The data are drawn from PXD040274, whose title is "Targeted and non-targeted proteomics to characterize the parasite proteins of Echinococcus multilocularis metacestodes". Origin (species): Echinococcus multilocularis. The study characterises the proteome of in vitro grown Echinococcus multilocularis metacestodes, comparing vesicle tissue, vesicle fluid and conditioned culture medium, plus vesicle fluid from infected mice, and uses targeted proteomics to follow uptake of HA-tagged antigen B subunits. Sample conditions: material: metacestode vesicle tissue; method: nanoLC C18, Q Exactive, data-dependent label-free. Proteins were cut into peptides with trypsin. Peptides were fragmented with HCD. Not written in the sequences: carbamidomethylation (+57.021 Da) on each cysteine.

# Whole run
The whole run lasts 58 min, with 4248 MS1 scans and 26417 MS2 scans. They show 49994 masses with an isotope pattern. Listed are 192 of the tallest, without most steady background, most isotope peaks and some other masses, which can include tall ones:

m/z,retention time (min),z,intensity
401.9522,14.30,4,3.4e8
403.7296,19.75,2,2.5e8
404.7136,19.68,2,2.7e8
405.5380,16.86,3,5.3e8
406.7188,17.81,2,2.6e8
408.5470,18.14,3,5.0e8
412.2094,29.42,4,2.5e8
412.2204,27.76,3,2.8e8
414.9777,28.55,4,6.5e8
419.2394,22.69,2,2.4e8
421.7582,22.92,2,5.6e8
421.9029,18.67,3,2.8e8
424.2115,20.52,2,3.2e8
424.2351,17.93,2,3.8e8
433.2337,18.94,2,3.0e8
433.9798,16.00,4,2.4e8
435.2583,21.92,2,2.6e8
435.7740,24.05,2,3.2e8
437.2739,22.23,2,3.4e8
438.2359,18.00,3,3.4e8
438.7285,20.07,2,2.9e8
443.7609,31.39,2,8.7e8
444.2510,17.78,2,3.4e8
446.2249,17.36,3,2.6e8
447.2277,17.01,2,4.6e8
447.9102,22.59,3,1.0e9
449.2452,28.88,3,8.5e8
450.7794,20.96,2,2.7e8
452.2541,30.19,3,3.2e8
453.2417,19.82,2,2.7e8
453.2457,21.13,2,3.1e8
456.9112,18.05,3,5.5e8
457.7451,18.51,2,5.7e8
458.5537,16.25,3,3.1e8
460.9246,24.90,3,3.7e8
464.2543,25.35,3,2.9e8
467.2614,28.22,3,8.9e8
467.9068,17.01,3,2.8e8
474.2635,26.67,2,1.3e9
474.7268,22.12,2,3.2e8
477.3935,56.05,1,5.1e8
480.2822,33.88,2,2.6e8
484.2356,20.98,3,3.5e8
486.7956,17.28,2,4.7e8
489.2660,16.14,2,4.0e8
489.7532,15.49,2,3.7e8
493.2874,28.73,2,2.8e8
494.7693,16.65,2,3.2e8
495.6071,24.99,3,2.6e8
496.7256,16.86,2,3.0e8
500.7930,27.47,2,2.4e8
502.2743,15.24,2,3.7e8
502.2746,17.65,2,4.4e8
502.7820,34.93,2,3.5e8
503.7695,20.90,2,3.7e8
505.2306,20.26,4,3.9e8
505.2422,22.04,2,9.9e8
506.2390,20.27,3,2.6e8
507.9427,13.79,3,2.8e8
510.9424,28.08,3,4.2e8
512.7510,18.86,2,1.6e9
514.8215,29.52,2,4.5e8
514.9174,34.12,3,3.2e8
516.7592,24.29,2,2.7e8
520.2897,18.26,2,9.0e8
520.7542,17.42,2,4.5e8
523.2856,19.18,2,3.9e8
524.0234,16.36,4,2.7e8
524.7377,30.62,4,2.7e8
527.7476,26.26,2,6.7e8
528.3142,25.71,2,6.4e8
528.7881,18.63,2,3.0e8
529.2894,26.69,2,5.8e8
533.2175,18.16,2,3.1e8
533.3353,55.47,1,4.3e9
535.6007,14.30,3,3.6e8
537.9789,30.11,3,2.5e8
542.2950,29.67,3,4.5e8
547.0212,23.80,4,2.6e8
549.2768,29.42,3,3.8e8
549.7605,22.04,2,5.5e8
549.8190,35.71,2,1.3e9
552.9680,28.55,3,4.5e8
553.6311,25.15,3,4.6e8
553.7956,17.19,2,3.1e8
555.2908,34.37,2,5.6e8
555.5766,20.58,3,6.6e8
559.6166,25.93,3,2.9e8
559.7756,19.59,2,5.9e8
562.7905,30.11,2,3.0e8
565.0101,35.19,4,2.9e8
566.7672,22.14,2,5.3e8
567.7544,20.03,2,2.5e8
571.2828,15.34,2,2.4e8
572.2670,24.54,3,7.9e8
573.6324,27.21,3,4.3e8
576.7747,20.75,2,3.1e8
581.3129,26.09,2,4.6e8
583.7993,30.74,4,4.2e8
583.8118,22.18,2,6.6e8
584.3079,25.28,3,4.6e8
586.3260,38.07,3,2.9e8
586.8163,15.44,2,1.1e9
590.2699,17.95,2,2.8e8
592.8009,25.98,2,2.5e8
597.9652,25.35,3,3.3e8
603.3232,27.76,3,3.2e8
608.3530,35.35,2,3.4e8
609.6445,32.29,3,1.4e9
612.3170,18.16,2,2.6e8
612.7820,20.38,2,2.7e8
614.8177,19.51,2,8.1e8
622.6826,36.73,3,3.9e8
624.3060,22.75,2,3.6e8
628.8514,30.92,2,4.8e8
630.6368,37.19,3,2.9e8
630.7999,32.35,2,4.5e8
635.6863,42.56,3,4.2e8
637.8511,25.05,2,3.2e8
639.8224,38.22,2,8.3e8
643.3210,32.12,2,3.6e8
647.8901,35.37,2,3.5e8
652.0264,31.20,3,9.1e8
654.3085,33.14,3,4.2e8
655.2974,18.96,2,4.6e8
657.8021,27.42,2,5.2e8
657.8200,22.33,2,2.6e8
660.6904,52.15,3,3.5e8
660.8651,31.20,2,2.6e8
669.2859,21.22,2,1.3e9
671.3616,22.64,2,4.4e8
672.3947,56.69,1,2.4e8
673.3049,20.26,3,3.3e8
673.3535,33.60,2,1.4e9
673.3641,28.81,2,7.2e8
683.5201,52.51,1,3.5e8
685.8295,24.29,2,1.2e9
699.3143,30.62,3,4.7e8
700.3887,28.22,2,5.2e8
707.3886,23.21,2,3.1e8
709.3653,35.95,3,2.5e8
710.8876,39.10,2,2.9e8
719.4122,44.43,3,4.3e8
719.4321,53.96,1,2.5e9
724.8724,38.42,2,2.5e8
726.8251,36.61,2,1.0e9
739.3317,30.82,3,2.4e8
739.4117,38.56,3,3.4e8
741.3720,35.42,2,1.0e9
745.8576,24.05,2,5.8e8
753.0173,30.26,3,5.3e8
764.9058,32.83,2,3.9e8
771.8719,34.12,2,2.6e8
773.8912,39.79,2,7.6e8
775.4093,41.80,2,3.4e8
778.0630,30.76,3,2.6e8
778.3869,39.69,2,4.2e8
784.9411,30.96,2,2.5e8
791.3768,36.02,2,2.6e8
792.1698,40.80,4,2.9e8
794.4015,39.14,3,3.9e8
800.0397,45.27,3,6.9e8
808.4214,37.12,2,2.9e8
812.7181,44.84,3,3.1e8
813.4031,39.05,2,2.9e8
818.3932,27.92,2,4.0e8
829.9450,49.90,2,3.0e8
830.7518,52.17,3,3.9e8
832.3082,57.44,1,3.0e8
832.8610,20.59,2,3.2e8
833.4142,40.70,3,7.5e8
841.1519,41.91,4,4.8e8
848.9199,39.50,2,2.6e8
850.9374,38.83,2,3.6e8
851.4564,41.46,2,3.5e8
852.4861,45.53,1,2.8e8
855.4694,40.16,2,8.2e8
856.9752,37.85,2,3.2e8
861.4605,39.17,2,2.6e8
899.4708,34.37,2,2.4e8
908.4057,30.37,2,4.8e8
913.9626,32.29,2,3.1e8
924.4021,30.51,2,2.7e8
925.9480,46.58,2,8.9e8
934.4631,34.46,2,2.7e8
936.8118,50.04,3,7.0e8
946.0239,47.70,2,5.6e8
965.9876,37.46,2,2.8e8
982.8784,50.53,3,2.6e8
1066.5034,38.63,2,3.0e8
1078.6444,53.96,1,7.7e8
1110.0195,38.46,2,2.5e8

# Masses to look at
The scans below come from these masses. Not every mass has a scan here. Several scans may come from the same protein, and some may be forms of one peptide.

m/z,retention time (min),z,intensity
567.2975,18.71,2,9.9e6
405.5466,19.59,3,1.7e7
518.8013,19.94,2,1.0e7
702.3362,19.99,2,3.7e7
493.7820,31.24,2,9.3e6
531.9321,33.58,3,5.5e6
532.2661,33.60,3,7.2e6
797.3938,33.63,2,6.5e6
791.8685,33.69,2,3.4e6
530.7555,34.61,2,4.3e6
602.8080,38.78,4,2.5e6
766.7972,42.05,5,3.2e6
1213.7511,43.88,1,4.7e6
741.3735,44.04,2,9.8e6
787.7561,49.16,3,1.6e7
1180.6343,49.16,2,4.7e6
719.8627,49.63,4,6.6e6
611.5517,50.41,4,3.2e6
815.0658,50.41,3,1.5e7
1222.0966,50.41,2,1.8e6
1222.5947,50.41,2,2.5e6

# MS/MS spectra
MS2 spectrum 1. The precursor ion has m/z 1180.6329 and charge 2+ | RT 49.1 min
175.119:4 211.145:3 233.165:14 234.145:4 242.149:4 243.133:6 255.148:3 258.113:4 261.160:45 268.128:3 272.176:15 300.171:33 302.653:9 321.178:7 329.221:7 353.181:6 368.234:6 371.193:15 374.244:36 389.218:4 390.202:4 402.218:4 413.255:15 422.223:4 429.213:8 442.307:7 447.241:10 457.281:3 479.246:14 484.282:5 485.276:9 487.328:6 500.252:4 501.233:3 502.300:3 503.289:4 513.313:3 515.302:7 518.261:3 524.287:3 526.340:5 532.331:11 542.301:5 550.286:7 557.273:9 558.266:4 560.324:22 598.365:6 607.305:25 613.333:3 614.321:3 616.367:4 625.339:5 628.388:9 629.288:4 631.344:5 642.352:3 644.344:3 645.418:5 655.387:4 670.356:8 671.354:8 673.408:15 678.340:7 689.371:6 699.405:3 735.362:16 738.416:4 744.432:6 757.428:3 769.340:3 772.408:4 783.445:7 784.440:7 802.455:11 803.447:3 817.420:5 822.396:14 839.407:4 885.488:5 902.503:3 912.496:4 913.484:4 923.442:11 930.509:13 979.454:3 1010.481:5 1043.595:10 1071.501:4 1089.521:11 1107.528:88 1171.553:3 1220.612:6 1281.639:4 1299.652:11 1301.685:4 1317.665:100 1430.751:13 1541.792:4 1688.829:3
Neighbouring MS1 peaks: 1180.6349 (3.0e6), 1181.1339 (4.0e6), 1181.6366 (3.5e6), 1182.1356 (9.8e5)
Fragment assignments: 234.145 is y2, 321.178 is y3, 422.223 is y4, 479.246 is y5, 550.286 is y6, 607.305 is y7, 678.340 is y8, 735.362 is y9, 822.396 is y10, 923.442 is y11, 1010.481 is y12, 1107.528 is y13, 1220.612 is y14, 1317.665 is y15, 1430.751 is y16, 261.160 is b2, 374.244 is b3, 560.324 is b4, 673.408 is b5, 802.455 is b6, 930.509 is b7, 1043.595 is b8, 1089.521 is y13-18, 1299.652 is y15-18, 1541.792 is y17-17, 784.440 is b6-18, 912.496 is b7-18, 913.484 is b7-17, 233.165 is a2, 532.331 is a4, 211.145 is int. LP, 242.149 is int. QL, 243.133 is int. LE, 272.176 is int. LW-28, 300.171 is int. LW, 353.181 is int. LEQ-18, 371.193 is int. LEQ, 413.255 is int. LLW, 429.213 is int. WLE, 501.233 is int. PSTSGA, 526.340 is int. LLWL, 542.301 is int. LWLE, 557.273 is int. WLEQ
Leading candidate: FLLWLEQLPLPSTSGAGAGTSSK
Confidence: 0.99
Other candidates: none
Protein: Fascin 2 (EmuJ_000181100, A0A087W040)

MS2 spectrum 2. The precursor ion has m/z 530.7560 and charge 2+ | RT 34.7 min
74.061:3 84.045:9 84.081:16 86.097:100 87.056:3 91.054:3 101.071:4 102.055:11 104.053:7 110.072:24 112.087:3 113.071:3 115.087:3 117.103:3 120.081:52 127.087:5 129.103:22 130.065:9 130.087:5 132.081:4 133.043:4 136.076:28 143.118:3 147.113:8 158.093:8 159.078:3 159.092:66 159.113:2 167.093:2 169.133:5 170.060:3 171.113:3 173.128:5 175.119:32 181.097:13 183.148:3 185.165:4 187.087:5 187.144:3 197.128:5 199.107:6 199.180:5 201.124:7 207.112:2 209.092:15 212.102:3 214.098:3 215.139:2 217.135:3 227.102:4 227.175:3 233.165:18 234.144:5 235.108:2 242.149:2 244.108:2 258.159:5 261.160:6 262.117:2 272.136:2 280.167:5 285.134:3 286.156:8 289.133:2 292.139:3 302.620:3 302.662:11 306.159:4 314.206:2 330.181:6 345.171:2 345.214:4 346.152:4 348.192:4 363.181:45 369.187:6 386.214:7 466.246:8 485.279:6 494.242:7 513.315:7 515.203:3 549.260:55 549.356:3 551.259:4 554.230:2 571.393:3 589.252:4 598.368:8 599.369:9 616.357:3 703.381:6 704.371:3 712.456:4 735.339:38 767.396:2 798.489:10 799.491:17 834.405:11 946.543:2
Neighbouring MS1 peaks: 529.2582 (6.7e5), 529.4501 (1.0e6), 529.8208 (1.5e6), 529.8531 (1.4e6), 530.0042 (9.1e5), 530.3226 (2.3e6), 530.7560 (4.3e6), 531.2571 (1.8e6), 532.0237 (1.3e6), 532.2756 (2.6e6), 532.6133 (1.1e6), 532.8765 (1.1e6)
Fragment assignments: 175.119 is y1, 306.159 is y2, 363.181 is y3, 549.260 is y4, 735.339 is y5, 834.405 is y6, 227.102 is b2, 158.093 is y1-17, 289.133 is y2-17, 345.171 is y3-18, 346.152 is y3-17, 209.092 is b2-18, 494.242 is b4-18, 102.055 is a1, 199.107 is a2, 84.045 is imm(E-18), 104.053 is imm(M), 112.087 is imm(R-17), 159.092 is imm(W)
Leading candidate: EPVWWGMR
Confidence: 0.99
Other candidates: none
Protein: Fascin 2 (EmuJ_000181100, A0A087W040)
Probably co-isolated: IFSIIVPNR (2+), giving 261.160 is b2, 348.192 is b3, 386.214 is y3, 485.279 is y4, 598.368 is y5

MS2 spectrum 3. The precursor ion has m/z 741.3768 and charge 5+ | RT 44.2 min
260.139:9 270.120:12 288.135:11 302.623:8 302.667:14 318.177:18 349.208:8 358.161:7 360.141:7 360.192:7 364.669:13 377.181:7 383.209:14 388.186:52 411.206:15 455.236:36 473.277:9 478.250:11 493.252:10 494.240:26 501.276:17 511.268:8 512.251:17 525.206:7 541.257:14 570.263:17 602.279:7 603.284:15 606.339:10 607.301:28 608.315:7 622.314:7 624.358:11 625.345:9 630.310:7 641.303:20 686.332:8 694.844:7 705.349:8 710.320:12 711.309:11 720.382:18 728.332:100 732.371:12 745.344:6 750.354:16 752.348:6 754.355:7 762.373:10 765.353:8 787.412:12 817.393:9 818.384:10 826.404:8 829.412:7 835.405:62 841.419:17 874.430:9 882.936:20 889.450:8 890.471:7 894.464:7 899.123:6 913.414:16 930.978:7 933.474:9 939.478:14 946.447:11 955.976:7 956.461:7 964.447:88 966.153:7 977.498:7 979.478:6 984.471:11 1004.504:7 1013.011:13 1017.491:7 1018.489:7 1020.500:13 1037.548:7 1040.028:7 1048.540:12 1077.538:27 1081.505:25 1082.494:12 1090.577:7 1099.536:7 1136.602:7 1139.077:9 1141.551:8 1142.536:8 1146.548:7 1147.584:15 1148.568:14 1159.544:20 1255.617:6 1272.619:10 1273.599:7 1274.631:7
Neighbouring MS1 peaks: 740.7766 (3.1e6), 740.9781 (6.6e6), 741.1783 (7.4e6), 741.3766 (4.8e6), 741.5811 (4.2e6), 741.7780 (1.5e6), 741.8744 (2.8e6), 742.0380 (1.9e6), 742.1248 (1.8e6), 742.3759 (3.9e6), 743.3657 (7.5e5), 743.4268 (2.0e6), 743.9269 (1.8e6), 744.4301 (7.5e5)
Fragment assignments: 318.177 is y3, 455.236 is y4, 570.263 is y5, 641.303 is y6, 728.332 is y7, 364.669 is y7^2, 841.419 is y8, 1159.544 is y11, 1272.619 is y12, 705.349 is y13^2, 762.373 is y14^2, 826.404 is y15^2, 882.936 is y16^2, 939.478 is y17^2, 1013.011 is y18^2, 1048.540 is y19^2, 1147.584 is y21^2, 710.320 is y7-18, 711.309 is y7-17, 1141.551 is y11-18, 1142.536 is y11-17, 1255.617 is y12-17, 817.393 is y15-18^2, 874.430 is y16-17^2, 930.978 is y17-17^2, 1004.504 is y18-17^2, 1040.028 is y19-17^2, 1139.077 is y21-17^2, 411.206 is b3-17, 511.268 is b4-18, 512.251 is b4-17, 624.358 is b5-18, 625.345 is b5-17, 787.412 is b6-18, 889.450 is b7-17, 1017.491 is b8-18, 1018.489 is b8-17, 1146.548 is b9-18, 1274.631 is b10-18, 694.844 is b11-18^2, 829.412 is b14-18^2, 260.139 is int. WT-28, 288.135 is int. WT, 360.141 is int. TEE, 493.252 is int. LQNH
Leading candidate: QIWTLYTEEKNPTAFLLQNHLGNFLSADHNGK isolated at M+3
Confidence: 0.70
Other candidates: QIWTLYTEEKN[Deamidated]PTAFLLQNHLGNFLSADHNGK isolated at M+2 [0.30]
A deamidated peptide is hard to tell from a heavier isotope of the unmodified one.
Protein: Fascin 2 (EmuJ_000181100, A0A087W040)

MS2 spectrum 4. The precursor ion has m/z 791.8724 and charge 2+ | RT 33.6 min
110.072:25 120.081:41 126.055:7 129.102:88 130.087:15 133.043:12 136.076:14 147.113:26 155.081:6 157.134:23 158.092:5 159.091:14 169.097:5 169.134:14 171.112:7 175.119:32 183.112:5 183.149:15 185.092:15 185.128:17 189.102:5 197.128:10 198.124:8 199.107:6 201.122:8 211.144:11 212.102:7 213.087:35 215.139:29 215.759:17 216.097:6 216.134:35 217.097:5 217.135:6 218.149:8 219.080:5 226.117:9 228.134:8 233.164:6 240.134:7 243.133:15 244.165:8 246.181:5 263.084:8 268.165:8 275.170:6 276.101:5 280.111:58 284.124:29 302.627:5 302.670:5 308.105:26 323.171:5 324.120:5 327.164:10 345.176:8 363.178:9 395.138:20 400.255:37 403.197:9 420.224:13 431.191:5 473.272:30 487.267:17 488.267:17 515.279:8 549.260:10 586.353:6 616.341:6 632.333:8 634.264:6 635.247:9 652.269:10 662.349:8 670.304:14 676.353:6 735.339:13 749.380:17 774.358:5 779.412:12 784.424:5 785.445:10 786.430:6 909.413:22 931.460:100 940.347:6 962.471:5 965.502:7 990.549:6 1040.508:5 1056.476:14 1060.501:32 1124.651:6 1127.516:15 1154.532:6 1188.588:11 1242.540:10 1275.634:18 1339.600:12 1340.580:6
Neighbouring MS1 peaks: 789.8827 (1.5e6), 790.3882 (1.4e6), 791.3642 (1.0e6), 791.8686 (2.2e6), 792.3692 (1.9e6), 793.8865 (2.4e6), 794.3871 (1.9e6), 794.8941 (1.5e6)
Against scan 2, the neutral mass is about 522.23 Da heavier. Recurring here: scan 2's y1, y3, y4 and y5.
Fragment assignments: 175.119 is y1, 363.178 is y3, 549.260 is y4, 735.339 is y5, 931.460 is y7, 1060.501 is y8, 1188.588 is y9, 1275.634 is y10, 308.105 is b2, 395.138 is b3, 652.269 is b5, 158.092 is y1-17, 634.264 is b5-18, 635.247 is b5-17, 133.043 is a1, 280.111 is a2, 327.164 is int. SKE-18, 345.176 is int. SKE, 120.081 is imm(F), 159.091 is imm(W)
Leading candidate: CFSKEPVWWGMR
Confidence: 0.95
Other candidates: none
Protein: Fascin 2 (EmuJ_000181100, A0A087W040)
Probably co-isolated: IEPDAFCSFDGPVK (2+), giving 147.113 is y1, 243.133 is b2, 246.181 is y2, 400.255 is y4, 515.279 is y5, 662.349 is y6, 749.380 is y7, 909.413 is y8, 1056.476 is y9, 1127.516 is y10, 1242.540 is y11, 1339.600 is y12

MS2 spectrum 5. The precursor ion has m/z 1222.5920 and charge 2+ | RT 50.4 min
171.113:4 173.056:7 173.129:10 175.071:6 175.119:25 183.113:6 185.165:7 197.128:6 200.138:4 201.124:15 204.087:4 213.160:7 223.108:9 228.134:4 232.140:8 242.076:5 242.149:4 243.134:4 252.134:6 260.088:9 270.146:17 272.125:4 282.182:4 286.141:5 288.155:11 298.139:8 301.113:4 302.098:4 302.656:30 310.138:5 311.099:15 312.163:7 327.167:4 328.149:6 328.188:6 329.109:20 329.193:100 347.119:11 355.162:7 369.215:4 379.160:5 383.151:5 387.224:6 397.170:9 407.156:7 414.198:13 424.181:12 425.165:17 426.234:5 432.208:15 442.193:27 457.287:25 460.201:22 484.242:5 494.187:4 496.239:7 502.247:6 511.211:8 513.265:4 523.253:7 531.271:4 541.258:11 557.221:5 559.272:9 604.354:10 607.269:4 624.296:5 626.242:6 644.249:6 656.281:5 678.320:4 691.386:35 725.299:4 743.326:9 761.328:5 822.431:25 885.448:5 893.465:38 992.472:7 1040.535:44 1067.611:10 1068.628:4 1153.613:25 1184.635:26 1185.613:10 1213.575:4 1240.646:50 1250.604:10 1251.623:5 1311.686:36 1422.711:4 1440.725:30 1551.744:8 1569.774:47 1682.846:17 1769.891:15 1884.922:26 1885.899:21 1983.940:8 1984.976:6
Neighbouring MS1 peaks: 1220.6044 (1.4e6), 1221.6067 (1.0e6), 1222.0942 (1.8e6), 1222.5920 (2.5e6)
Fragment assignments: 175.119 is y1, 232.140 is y2, 329.193 is y3, 457.287 is y4, 604.354 is y5, 691.386 is y6, 822.431 is y7, 893.465 is y8, 1040.535 is y9, 1153.613 is y10, 1240.646 is y11, 1311.686 is y12, 1440.725 is y13, 1569.774 is y14, 1682.846 is y15, 1769.891 is y16, 885.448 is y16^2, 1884.922 is y17, 173.056 is b2, 260.088 is b3, 347.119 is b4, 460.201 is b5, 559.272 is b6, 761.328 is b8, 312.163 is y3-17, 1422.711 is y13-18, 1551.744 is y14-18, 242.076 is b3-18, 329.109 is b4-18, 442.193 is b5-18, 541.258 is b6-18, 656.281 is b7-18, 743.326 is b8-18, 432.208 is a5, 1213.575 is prec-17^2, 173.129 is int. SL-28, 175.071 is int. SS, 183.113 is int. SL-18, 185.165 is int. LV-28, 201.124 is int. SL, 213.160 is int. LV, 243.134 is int. IE, 270.146 is int. SSL-18, 288.155 is int. SSL, 328.188 is int. LVD, 387.224 is int. SSLV
Leading candidate: GDSSLVDSIEEASLFAMSFKPGR isolated at M+1
Confidence: 0.99
Other candidates: none
Protein: Fascin 2 (EmuJ_000181100, A0A087W040)

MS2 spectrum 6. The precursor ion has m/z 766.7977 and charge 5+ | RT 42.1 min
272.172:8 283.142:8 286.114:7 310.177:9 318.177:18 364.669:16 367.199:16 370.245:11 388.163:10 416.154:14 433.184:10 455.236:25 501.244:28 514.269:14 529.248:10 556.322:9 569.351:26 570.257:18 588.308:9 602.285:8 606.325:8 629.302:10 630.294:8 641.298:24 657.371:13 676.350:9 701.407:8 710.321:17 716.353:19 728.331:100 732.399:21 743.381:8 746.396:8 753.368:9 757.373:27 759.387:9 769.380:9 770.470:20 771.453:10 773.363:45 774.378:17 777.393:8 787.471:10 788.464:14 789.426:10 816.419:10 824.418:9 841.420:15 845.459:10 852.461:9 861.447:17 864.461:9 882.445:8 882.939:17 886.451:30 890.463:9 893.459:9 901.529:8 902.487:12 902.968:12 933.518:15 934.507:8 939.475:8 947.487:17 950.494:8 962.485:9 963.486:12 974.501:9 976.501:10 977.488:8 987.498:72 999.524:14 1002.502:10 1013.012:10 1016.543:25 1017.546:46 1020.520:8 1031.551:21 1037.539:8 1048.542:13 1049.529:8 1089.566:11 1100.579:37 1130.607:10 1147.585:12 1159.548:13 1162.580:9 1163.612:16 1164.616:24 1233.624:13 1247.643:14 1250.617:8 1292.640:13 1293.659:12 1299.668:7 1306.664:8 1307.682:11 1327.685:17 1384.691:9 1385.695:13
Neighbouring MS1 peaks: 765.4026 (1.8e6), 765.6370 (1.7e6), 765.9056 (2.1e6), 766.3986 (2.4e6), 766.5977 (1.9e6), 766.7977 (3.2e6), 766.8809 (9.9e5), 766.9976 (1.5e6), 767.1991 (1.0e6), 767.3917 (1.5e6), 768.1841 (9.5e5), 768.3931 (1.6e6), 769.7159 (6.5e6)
Fragment assignments: 318.177 is y3, 455.236 is y4, 570.257 is y5, 641.298 is y6, 728.331 is y7, 364.669 is y7^2, 841.420 is y8, 1159.548 is y11, 882.939 is y16^2, 939.475 is y17^2, 1013.012 is y18^2, 1048.542 is y19^2, 1147.585 is y21^2, 370.245 is b3, 556.322 is b4, 657.371 is b5, 933.518 is b7, 1163.612 is b9, 1292.640 is b10, 816.419 is b13^2, 890.463 is b22^3, 947.487 is b24^3, 710.321 is y7-18, 753.368 is y14-18^2, 1016.543 is b8-18, 1017.546 is b8-17, 759.387 is b12-17^2, 893.459 is b15-18^2, 1164.616 is b9+i
Leading candidate: KQIWTLYTEEKNPTAFLLQNHLGNFLSADHNGK isolated at M+2
Confidence: 0.75
Other candidates: KQIWTLYTEEKN[Deamidated]PTAFLLQNHLGNFLSADHNGK isolated at M+1 [0.20]
A deamidated peptide is hard to tell from a heavier isotope of the unmodified one.
Protein: Fascin 2 (EmuJ_000181100, A0A087W040)

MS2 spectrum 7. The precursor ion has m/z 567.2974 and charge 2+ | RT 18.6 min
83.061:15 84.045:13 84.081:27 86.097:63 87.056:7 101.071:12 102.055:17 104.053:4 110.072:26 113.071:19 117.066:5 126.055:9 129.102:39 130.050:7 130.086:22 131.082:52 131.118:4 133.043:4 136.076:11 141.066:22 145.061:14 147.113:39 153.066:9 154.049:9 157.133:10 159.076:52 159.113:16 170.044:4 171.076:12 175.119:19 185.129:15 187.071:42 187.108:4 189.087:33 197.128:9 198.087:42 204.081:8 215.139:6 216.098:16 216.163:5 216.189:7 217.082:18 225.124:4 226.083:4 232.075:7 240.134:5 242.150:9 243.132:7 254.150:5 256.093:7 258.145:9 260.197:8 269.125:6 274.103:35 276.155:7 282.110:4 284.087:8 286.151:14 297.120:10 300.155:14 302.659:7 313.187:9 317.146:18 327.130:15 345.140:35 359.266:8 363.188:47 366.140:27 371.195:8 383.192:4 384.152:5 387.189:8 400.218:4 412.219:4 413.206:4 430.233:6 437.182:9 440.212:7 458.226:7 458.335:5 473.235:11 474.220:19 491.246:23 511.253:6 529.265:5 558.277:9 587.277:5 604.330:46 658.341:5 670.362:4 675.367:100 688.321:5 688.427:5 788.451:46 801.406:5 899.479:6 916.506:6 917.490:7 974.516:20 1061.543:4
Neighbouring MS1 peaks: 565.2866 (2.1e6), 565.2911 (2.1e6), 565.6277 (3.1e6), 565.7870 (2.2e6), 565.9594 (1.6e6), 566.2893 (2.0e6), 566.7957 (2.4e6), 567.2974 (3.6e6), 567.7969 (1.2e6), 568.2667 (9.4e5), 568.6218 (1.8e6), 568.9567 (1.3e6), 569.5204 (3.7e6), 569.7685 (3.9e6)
Fragment assignments: 147.113 is y1, 276.155 is y2, 363.188 is y3, 491.246 is y4, 604.330 is y5, 675.367 is y6, 788.451 is y7, 917.490 is y8, 974.516 is y9, 1061.543 is y10, 159.076 is b2, 216.098 is b3, 345.140 is b4, 458.226 is b5, 529.265 is b6, 129.102 is y1-18, 130.086 is y1-17, 258.145 is y2-18, 473.235 is y4-18, 474.220 is y4-17, 658.341 is y6-17, 899.479 is y8-18, 141.066 is b2-18, 198.087 is b3-18, 327.130 is b4-18, 440.212 is b5-18, 511.253 is b6-18, 131.082 is a2, 317.146 is a4, 430.233 is a5, 558.277 is prec-17^2, 117.066 is int. SG-28, 145.061 is int. SG, 157.133 is int. IA-28, 185.129 is int. IA, 187.071 is int. GE, 189.087 is int. SE-28, 215.139 is int. EI-28, 217.082 is int. SE, 225.124 is int. EI-18, 242.150 is int. LQ, 243.132 is int. EI, 256.093 is int. SGE-18, 274.103 is int. SGE, 300.155 is int. GEI, 313.187 is int. ALQ, 371.195 is int. GEIA, 387.189 is int. SGEI, 400.218 is int. ALQS, 84.045 is imm(E-18), 84.081 is imm(K-17), 86.097 is imm(L/I), 101.071 is imm(Q), 102.055 is imm(E)
Leading candidate: ASGEIALQSEK isolated at M+1
Confidence: 0.99
Other candidates: none
Protein: Fascin 2 (EmuJ_000181100, A0A087W040)

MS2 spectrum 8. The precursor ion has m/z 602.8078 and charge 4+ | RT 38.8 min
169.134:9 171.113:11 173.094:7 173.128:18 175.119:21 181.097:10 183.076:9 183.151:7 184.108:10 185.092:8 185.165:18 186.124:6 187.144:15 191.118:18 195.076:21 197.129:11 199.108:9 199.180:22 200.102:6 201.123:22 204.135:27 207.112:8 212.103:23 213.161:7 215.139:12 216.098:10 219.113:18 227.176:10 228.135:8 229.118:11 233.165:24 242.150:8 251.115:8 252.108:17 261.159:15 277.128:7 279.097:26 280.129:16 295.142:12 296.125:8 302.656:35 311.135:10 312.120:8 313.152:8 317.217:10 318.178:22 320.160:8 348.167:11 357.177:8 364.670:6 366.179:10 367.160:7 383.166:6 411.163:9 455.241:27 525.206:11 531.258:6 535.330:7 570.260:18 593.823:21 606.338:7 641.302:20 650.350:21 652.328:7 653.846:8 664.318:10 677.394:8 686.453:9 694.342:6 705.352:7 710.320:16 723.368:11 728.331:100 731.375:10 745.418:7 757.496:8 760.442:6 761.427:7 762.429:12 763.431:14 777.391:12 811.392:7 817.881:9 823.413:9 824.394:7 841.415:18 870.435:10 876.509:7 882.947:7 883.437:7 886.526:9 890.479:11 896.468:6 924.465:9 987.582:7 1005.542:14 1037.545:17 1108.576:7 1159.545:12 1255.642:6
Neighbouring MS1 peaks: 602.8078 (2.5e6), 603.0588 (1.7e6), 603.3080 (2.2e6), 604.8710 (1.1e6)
Fragment assignments: 204.135 is y2, 318.178 is y3, 455.241 is y4, 570.260 is y5, 641.302 is y6, 728.331 is y7, 364.670 is y7^2, 841.415 is y8, 1159.545 is y11, 705.352 is y13^2, 882.947 is y16^2, 212.103 is b2, 313.152 is b3, 531.258 is b5, 653.846 is b12^2, 186.124 is y2-18, 710.320 is y7-18, 823.413 is y8-18, 824.394 is y8-17, 817.881 is y15-17^2, 195.076 is b2-17, 295.142 is b3-18, 296.125 is b3-17, 366.179 is b4-18, 367.160 is b4-17, 184.108 is a2, 320.160 is int. TAF, 411.163 is int. SADH
Leading candidate: NPTAFLLQNHLGNFLSADHNGK
Confidence: 0.99
Other candidates: none
Protein: Fascin 2 (EmuJ_000181100, A0A087W040)

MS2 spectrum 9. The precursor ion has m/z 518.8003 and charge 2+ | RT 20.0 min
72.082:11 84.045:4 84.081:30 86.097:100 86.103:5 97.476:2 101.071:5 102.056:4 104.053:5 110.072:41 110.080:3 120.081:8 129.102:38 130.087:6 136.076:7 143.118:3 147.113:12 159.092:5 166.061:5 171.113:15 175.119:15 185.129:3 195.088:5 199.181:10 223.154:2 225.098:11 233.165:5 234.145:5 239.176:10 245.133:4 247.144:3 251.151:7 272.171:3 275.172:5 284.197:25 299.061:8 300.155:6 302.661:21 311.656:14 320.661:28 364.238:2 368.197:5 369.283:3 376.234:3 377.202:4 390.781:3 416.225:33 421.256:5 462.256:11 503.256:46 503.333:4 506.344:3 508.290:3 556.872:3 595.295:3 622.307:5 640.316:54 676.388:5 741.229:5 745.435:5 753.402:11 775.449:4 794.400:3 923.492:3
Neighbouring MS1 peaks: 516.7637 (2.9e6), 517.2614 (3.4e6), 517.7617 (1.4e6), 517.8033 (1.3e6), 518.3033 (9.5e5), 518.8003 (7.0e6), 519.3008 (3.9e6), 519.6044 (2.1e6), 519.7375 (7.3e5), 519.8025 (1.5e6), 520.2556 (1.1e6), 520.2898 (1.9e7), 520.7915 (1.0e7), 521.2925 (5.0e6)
Fragment assignments: 175.119 is y1, 416.225 is y4, 503.256 is y5, 640.316 is y6, 320.661 is y6^2, 753.402 is y7, 377.202 is y7^2, 462.256 is y9^2, 171.113 is b2, 284.197 is b3, 622.307 is y6-18, 311.656 is y6-18^2, 368.197 is y7-18^2, 143.118 is a2, 223.154 is int. IH-28, 225.098 is int. HS, 251.151 is int. IH, 421.256 is int. GLIH, 86.097 is imm(L/I), 110.072 is imm(H)
Leading candidate: IGLIHSPSGR
Confidence: 0.99
Other candidates: none
Protein: Fascin 2 (EmuJ_000181100, A0A087W040)

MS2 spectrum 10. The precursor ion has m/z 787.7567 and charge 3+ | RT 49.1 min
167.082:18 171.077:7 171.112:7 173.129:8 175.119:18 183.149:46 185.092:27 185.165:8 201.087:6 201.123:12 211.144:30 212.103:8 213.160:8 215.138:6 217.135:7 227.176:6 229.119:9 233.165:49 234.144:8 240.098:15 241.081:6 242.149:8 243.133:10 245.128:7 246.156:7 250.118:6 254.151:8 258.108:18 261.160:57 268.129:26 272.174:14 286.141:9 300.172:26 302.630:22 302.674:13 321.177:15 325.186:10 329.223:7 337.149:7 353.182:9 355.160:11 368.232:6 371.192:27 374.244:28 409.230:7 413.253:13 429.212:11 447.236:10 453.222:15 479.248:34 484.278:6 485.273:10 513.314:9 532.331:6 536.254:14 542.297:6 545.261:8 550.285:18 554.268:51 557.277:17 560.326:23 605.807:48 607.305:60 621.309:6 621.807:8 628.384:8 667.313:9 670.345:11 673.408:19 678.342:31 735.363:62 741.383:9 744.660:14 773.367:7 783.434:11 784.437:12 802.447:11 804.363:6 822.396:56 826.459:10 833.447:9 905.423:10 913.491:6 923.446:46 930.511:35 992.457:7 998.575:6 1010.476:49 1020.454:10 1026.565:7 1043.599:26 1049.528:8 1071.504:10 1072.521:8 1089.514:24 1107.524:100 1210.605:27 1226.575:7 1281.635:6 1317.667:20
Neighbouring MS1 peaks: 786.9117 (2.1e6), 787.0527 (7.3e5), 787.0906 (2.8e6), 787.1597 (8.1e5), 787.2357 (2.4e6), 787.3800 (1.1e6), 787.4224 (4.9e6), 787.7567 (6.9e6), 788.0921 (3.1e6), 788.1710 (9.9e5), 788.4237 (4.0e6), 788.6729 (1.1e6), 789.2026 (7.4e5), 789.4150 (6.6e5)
Fragment assignments: 234.144 is y2, 321.177 is y3, 479.248 is y5, 550.285 is y6, 607.305 is y7, 678.342 is y8, 735.363 is y9, 822.396 is y10, 923.446 is y11, 1010.476 is y12, 1107.524 is y13, 554.268 is y13^2, 1317.667 is y15, 261.160 is b2, 374.244 is b3, 560.326 is b4, 673.408 is b5, 802.447 is b6, 930.511 is b7, 1043.599 is b8, 453.222 is y11-18^2, 992.457 is y12-18, 1089.514 is y13-18, 545.261 is y13-18^2, 784.437 is b6-18, 913.491 is b7-17, 1026.565 is b8-17, 233.165 is a2, 532.331 is a4, 167.082 is int. PS-18, 183.149 is int. LP-28, 185.092 is int. PS, 211.144 is int. LP, 215.138 is int. LE-28, 227.176 is int. LL, 240.098 is int. EQ-18, 242.149 is int. QL, 243.133 is int. LE, 258.108 is int. EQ, 268.129 is int. PST-18, 272.174 is int. LW-28, 286.141 is int. PST, 300.172 is int. LW, 353.182 is int. LEQ-18, 371.192 is int. LEQ, 413.253 is int. LLW, 429.212 is int. WLE, 484.278 is int. LEQL, 542.297 is int. LWLE
Leading candidate: FLLWLEQLPLPSTSGAGAGTSSK isolated at M+1
Confidence: 0.99
Other candidates: none
Protein: Fascin 2 (EmuJ_000181100, A0A087W040)

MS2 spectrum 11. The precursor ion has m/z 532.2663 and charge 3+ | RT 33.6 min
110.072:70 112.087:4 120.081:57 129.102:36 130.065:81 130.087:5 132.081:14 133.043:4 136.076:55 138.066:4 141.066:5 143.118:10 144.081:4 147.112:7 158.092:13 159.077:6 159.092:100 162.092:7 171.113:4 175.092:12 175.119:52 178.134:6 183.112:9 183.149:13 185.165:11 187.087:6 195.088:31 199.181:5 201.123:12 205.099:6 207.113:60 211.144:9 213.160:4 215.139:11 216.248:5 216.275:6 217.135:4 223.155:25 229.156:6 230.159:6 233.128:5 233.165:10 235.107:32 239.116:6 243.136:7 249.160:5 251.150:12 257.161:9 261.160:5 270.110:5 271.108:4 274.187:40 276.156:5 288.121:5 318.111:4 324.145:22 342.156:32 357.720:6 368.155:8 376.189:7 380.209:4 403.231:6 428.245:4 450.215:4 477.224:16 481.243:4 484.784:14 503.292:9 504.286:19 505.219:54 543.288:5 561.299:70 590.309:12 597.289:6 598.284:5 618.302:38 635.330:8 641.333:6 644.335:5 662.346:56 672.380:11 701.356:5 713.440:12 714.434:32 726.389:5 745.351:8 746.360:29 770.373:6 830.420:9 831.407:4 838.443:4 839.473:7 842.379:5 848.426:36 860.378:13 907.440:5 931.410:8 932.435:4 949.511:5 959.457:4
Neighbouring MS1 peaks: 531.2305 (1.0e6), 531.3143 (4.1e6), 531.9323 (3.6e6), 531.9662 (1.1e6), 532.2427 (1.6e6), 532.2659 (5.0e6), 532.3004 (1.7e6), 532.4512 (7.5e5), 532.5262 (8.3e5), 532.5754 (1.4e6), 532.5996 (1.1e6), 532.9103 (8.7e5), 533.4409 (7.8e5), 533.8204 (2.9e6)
Fragment assignments: 175.119 is y1, 274.187 is y2, 403.231 is y3, 561.299 is y5, 662.346 is y6, 848.426 is y7, 195.088 is b2, 342.156 is b3, 505.219 is b4, 618.302 is b5, 746.360 is b6, 932.435 is b7, 158.092 is y1-17, 257.161 is y2-17, 543.288 is y5-18, 644.335 is y6-18, 830.420 is y7-18, 831.407 is y7-17, 959.457 is y8-17, 324.145 is b3-18, 477.224 is a4, 590.309 is a5, 141.066 is int. TG-18, 159.077 is int. TG, 205.099 is int. GF, 270.110 is int. GTE-18, 288.121 is int. GTE, 481.243 is int. GFYL, 110.072 is imm(H), 112.087 is imm(R-17), 120.081 is imm(F), 136.076 is imm(Y), 159.092 is imm(W)
Leading candidate: HGFYLQWTGTEVR isolated at M+1
Confidence: 0.99
Other candidates: none
Protein: Fascin 2 (EmuJ_000181100, A0A087W040)

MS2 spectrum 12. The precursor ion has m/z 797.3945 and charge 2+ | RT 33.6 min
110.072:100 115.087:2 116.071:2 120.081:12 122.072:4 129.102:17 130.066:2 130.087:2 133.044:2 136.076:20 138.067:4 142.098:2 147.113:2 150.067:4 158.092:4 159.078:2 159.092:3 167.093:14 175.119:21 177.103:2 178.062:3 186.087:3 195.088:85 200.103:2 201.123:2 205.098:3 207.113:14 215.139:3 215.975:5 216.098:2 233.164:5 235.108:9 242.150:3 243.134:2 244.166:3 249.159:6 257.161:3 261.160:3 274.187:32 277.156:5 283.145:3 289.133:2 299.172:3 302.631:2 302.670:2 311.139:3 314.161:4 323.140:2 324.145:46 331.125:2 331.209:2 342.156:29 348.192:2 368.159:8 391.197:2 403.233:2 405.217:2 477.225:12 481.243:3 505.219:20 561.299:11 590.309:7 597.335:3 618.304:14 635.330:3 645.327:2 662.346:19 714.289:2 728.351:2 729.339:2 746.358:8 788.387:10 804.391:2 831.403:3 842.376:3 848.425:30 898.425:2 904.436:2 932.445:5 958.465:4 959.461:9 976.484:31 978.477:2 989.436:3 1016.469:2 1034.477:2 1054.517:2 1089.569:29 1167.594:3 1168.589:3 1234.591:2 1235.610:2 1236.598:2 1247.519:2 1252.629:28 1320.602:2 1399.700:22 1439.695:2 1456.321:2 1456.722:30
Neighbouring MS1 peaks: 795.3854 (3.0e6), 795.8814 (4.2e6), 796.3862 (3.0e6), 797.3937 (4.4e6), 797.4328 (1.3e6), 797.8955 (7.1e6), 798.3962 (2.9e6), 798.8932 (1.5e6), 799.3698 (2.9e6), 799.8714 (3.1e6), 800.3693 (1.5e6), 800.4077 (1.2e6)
Fragment assignments: 175.119 is y1, 274.187 is y2, 403.233 is y3, 561.299 is y5, 662.346 is y6, 848.425 is y7, 976.484 is y8, 1089.569 is y9, 1252.629 is y10, 1399.700 is y11, 1456.722 is y12, 195.088 is b2, 342.156 is b3, 505.219 is b4, 618.304 is b5, 746.358 is b6, 932.445 is b7, 1320.602 is b11, 158.092 is y1-17, 257.161 is y2-17, 831.403 is y7-17, 958.465 is y8-18, 959.461 is y8-17, 1235.610 is y10-17, 1439.695 is y12-17, 324.145 is b3-18, 728.351 is b6-18, 729.339 is b6-17, 1016.469 is b8-17, 167.093 is a2, 314.161 is a3, 477.225 is a4, 590.309 is a5, 788.387 is prec-18^2, 159.078 is int. TG, 177.103 is int. GF-28, 205.098 is int. GF, 242.150 is int. LQ, 249.159 is int. YL-28, 277.156 is int. YL, 283.145 is int. FY-28, 311.139 is int. FY, 368.159 is int. GFY, 481.243 is int. GFYL, 110.072 is imm(H), 120.081 is imm(F), 136.076 is imm(Y), 159.092 is imm(W)
Leading candidate: HGFYLQWTGTEVR
Confidence: 0.99
Other candidates: none
Protein: Fascin 2 (EmuJ_000181100, A0A087W040)

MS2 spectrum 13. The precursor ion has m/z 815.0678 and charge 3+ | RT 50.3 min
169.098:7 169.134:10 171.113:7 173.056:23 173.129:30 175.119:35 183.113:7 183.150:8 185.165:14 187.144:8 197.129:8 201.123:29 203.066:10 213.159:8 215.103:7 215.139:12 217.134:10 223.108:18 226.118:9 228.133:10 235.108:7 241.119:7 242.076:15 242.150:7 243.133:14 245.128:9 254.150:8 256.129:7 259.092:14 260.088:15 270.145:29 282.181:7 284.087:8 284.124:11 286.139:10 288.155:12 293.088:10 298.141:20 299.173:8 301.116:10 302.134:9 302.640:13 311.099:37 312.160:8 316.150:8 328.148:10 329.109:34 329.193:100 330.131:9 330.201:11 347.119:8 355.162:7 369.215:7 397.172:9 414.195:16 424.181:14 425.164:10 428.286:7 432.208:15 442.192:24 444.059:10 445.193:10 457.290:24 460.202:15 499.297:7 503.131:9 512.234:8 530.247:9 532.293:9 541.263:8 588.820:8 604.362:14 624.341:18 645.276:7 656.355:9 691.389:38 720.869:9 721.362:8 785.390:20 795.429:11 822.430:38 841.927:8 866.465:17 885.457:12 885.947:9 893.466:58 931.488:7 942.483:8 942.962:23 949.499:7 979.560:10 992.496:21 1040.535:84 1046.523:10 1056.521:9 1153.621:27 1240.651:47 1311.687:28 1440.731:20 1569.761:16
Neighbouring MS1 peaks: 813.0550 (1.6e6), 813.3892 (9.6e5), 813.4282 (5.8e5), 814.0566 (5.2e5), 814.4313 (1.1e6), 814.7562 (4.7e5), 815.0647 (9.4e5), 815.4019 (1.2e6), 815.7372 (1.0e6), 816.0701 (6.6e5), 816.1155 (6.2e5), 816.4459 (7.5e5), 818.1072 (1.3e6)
Fragment assignments: 175.119 is y1, 329.193 is y3, 457.290 is y4, 604.362 is y5, 691.389 is y6, 822.430 is y7, 893.466 is y8, 1040.535 is y9, 1153.621 is y10, 1240.651 is y11, 1311.687 is y12, 1440.731 is y13, 720.869 is y13^2, 1569.761 is y14, 785.390 is y14^2, 841.927 is y15^2, 942.962 is y17^2, 992.496 is y18^2, 173.056 is b2, 260.088 is b3, 347.119 is b4, 460.202 is b5, 242.076 is b3-18, 329.109 is b4-18, 442.192 is b5-18, 541.263 is b6-18, 432.208 is a5, 173.129 is int. SL-28, 183.113 is int. SL-18, 185.165 is int. LV-28, 201.123 is int. SL, 203.066 is int. DS, 213.159 is int. LV, 215.103 is int. VD, 215.139 is int. IE-28, 235.108 is int. SF, 243.133 is int. IE, 259.092 is int. EE, 270.145 is int. SSL-18, 284.124 is int. VDS-18, 288.155 is int. SSL, 298.141 is int. DSI-18, 302.134 is int. VDS, 316.150 is int. DSI, 330.131 is int. EEA, 445.193 is int. DSIE
Leading candidate: GDSSLVDSIEEASLFAMSFKPGR
Confidence: 0.99
Other candidates: none
Protein: Fascin 2 (EmuJ_000181100, A0A087W040)

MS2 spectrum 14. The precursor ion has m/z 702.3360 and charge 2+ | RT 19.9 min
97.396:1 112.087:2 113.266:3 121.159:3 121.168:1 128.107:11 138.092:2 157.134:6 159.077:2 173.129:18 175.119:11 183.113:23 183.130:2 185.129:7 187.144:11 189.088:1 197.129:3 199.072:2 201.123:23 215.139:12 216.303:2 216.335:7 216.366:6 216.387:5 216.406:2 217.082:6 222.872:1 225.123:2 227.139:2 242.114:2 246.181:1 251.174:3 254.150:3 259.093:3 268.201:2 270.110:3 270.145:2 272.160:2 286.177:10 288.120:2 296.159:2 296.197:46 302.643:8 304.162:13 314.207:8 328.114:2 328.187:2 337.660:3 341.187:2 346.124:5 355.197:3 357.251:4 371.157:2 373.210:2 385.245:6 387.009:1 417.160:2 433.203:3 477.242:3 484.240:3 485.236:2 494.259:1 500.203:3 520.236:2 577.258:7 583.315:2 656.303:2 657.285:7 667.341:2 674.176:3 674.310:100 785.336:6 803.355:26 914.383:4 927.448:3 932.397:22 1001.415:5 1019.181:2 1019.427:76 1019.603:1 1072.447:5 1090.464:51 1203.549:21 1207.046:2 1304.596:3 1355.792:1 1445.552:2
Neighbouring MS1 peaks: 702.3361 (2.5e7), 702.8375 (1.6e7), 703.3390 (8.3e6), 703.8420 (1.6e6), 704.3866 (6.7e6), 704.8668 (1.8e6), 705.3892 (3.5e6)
Fragment assignments: 175.119 is y1, 304.162 is y2, 433.203 is y3, 520.236 is y4, 577.258 is y5, 674.310 is y6, 337.660 is y6^2, 803.355 is y7, 932.397 is y8, 1019.427 is y9, 1090.464 is y10, 1203.549 is y11, 1304.596 is y12, 201.123 is b2, 314.207 is b3, 385.245 is b4, 656.303 is y6-18, 657.285 is y6-17, 785.336 is y7-18, 914.383 is y8-18, 1001.415 is y9-18, 1072.447 is y10-18, 183.113 is b2-18, 296.197 is b3-18, 583.315 is b6-18, 173.129 is a2, 357.251 is a4, 157.134 is int. LA-28, 159.077 is int. AS, 185.129 is int. LA, 187.144 is int. TL-28, 189.088 is int. SE-28, 197.129 is int. TL-18, 199.072 is int. SE-18, 215.139 is int. TL, 217.082 is int. SE, 242.114 is int. PGS, 254.150 is int. LAS-18, 259.093 is int. EE, 270.110 is int. ASE-18, 272.160 is int. LAS, 286.177 is int. TLA, 288.120 is int. ASE, 328.114 is int. SEE-18, 346.124 is int. SEE, 371.157 is int. EPGS, 373.210 is int. TLAS, 417.160 is int. ASEE, 112.087 is imm(R-17)
Leading candidate: VTLASEEPGSEER
Confidence: 0.99
Other candidates: none
Protein: Fascin 2 (EmuJ_000181100, A0A087W040)

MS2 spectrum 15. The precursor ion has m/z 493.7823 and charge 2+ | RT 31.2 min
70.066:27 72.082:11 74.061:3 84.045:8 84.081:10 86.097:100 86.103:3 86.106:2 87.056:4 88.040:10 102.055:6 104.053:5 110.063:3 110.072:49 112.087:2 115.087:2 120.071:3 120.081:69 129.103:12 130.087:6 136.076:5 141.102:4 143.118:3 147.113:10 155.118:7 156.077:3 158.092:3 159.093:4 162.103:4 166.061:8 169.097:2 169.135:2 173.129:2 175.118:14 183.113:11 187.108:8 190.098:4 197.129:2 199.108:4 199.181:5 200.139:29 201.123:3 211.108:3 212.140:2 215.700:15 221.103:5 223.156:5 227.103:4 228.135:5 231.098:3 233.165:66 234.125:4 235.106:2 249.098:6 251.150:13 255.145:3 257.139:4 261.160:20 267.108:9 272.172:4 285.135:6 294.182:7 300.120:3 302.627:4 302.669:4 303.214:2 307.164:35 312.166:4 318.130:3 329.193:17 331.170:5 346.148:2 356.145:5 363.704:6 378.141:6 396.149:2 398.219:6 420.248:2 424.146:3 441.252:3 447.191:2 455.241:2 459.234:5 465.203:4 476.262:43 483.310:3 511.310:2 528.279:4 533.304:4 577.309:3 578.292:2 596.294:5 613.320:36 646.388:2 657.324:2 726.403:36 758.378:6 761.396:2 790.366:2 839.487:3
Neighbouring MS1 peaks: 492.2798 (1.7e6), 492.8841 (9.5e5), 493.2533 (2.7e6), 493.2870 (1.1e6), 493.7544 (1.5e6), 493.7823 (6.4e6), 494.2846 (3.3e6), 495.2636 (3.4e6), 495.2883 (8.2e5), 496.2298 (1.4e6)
Fragment assignments: 175.118 is y1, 272.172 is y2, 329.193 is y3, 476.262 is y4, 613.320 is y5, 307.164 is y5^2, 726.403 is y6, 363.704 is y6^2, 839.487 is y7, 420.248 is y7^2, 261.160 is b2, 158.092 is y1-17, 255.145 is y2-17, 312.166 is y3-17, 459.234 is y4-17, 596.294 is y5-17, 233.165 is a2, 223.156 is int. IH-28, 251.150 is int. IH, 257.139 is int. HF-28, 285.135 is int. HF, 398.219 is int. IHF, 455.241 is int. IHFG, 70.066 is imm(P), 86.097 is imm(L/I), 110.072 is imm(H), 112.087 is imm(R-17), 120.081 is imm(F)
Leading candidate: FIIHFGPR
Confidence: 0.99
Other candidates: none
Protein: Fascin 2 (EmuJ_000181100, A0A087W040)

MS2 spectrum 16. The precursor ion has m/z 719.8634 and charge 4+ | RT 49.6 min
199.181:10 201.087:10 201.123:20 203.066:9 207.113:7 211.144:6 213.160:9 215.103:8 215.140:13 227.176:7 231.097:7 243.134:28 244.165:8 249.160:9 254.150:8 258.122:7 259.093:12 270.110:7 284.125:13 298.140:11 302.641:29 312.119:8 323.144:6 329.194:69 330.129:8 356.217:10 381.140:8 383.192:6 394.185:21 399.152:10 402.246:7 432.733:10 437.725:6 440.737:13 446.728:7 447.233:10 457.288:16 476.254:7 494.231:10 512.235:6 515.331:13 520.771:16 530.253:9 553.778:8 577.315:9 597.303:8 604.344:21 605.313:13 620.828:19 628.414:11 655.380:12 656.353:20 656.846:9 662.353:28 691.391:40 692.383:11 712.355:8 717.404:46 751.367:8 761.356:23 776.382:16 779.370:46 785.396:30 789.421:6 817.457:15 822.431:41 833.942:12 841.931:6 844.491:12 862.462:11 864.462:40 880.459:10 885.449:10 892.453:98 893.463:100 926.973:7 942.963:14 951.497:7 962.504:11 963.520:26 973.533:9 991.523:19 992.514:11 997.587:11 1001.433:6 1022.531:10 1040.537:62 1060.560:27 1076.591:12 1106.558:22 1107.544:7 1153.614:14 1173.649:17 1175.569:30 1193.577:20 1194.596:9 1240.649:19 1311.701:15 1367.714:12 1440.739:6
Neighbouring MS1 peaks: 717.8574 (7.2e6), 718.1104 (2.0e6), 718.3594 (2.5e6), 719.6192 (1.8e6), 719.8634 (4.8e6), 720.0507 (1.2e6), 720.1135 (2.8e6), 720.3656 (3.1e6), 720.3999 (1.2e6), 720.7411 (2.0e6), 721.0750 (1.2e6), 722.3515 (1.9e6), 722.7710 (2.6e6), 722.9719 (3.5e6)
Fragment assignments: 329.194 is y3, 457.288 is y4, 691.391 is y6, 822.431 is y7, 893.463 is y8, 447.233 is y8^2, 1040.537 is y9, 520.771 is y9^2, 1153.614 is y10, 577.315 is y10^2, 1240.649 is y11, 620.828 is y11^2, 1311.701 is y12, 656.353 is y12^2, 1440.739 is y13, 785.396 is y14^2, 841.931 is y15^2, 885.449 is y16^2, 942.963 is y17^2, 992.514 is y18^2, 605.313 is b5, 779.370 is b7, 892.453 is b8, 446.728 is b8^2, 991.523 is b9, 1106.558 is b10, 553.778 is b10^2, 1193.577 is b11, 597.303 is b11^2, 1022.531 is y9-18, 712.355 is y13-17^2, 776.382 is y14-18^2, 761.356 is b7-18, 437.725 is b8-18^2, 1175.569 is b11-18, 249.160 is a2, 864.462 is a8, 201.087 is int. EA, 201.123 is int. SL, 203.066 is int. DS, 213.160 is int. LV, 215.103 is int. VD, 215.140 is int. IE-28, 231.097 is int. EE-28, 243.134 is int. IE, 259.093 is int. EE, 312.119 is int. EEA-18, 330.129 is int. EEA
Leading candidate: YLRGDSSLVDSIEEASLFAMSFKPGR isolated at M+1
Confidence: 0.99
Other candidates: none
Protein: Fascin 2 (EmuJ_000181100, A0A087W040)

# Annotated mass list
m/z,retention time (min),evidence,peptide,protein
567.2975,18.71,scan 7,ASGEIALQSEK isolated at M+1,Fascin 2 (A0A087W040)
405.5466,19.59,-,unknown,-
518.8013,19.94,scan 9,IGLIHSPSGR,Fascin 2 (A0A087W040)
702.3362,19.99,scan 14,VTLASEEPGSEER,Fascin 2 (A0A087W040)
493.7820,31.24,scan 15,FIIHFGPR,Fascin 2 (A0A087W040)
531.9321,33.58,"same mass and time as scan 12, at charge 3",HGFYLQWTGTEVR,Fascin 2 (A0A087W040)
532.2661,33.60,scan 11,HGFYLQWTGTEVR isolated at M+1,Fascin 2 (A0A087W040)
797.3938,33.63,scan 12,HGFYLQWTGTEVR,Fascin 2 (A0A087W040)
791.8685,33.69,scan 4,CFSKEPVWWGMR,Fascin 2 (A0A087W040)
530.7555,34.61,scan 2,EPVWWGMR,Fascin 2 (A0A087W040)
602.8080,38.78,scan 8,NPTAFLLQNHLGNFLSADHNGK,Fascin 2 (A0A087W040)
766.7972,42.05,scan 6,KQIWTLYTEEKNPTAFLLQNHLGNFLSADHNGK isolated at M+2 (uncertain),Fascin 2 (A0A087W040)
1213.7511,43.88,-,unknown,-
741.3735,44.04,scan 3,QIWTLYTEEKNPTAFLLQNHLGNFLSADHNGK isolated at M+3 (uncertain),Fascin 2 (A0A087W040)
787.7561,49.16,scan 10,FLLWLEQLPLPSTSGAGAGTSSK isolated at M+1,Fascin 2 (A0A087W040)
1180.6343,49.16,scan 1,FLLWLEQLPLPSTSGAGAGTSSK,Fascin 2 (A0A087W040)
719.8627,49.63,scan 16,YLRGDSSLVDSIEEASLFAMSFKPGR isolated at M+1,Fascin 2 (A0A087W040)
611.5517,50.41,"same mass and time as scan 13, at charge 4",GDSSLVDSIEEASLFAMSFKPGR,Fascin 2 (A0A087W040)
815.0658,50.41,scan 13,GDSSLVDSIEEASLFAMSFKPGR,Fascin 2 (A0A087W040)
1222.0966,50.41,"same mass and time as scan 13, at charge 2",GDSSLVDSIEEASLFAMSFKPGR,Fascin 2 (A0A087W040)
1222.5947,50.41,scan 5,GDSSLVDSIEEASLFAMSFKPGR isolated at M+1,Fascin 2 (A0A087W040)

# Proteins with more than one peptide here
- Scans 1, 2, 3, 4, 5, 6, 7, 8, 9, 10, 11, 12, 13, 14, 15 and 16: 13 peptides of Fascin 2 (EmuJ_000181100, A0A087W040). These scans cover residues 19-28, 49-138, 177-199 and 217-242 of its 697 residues.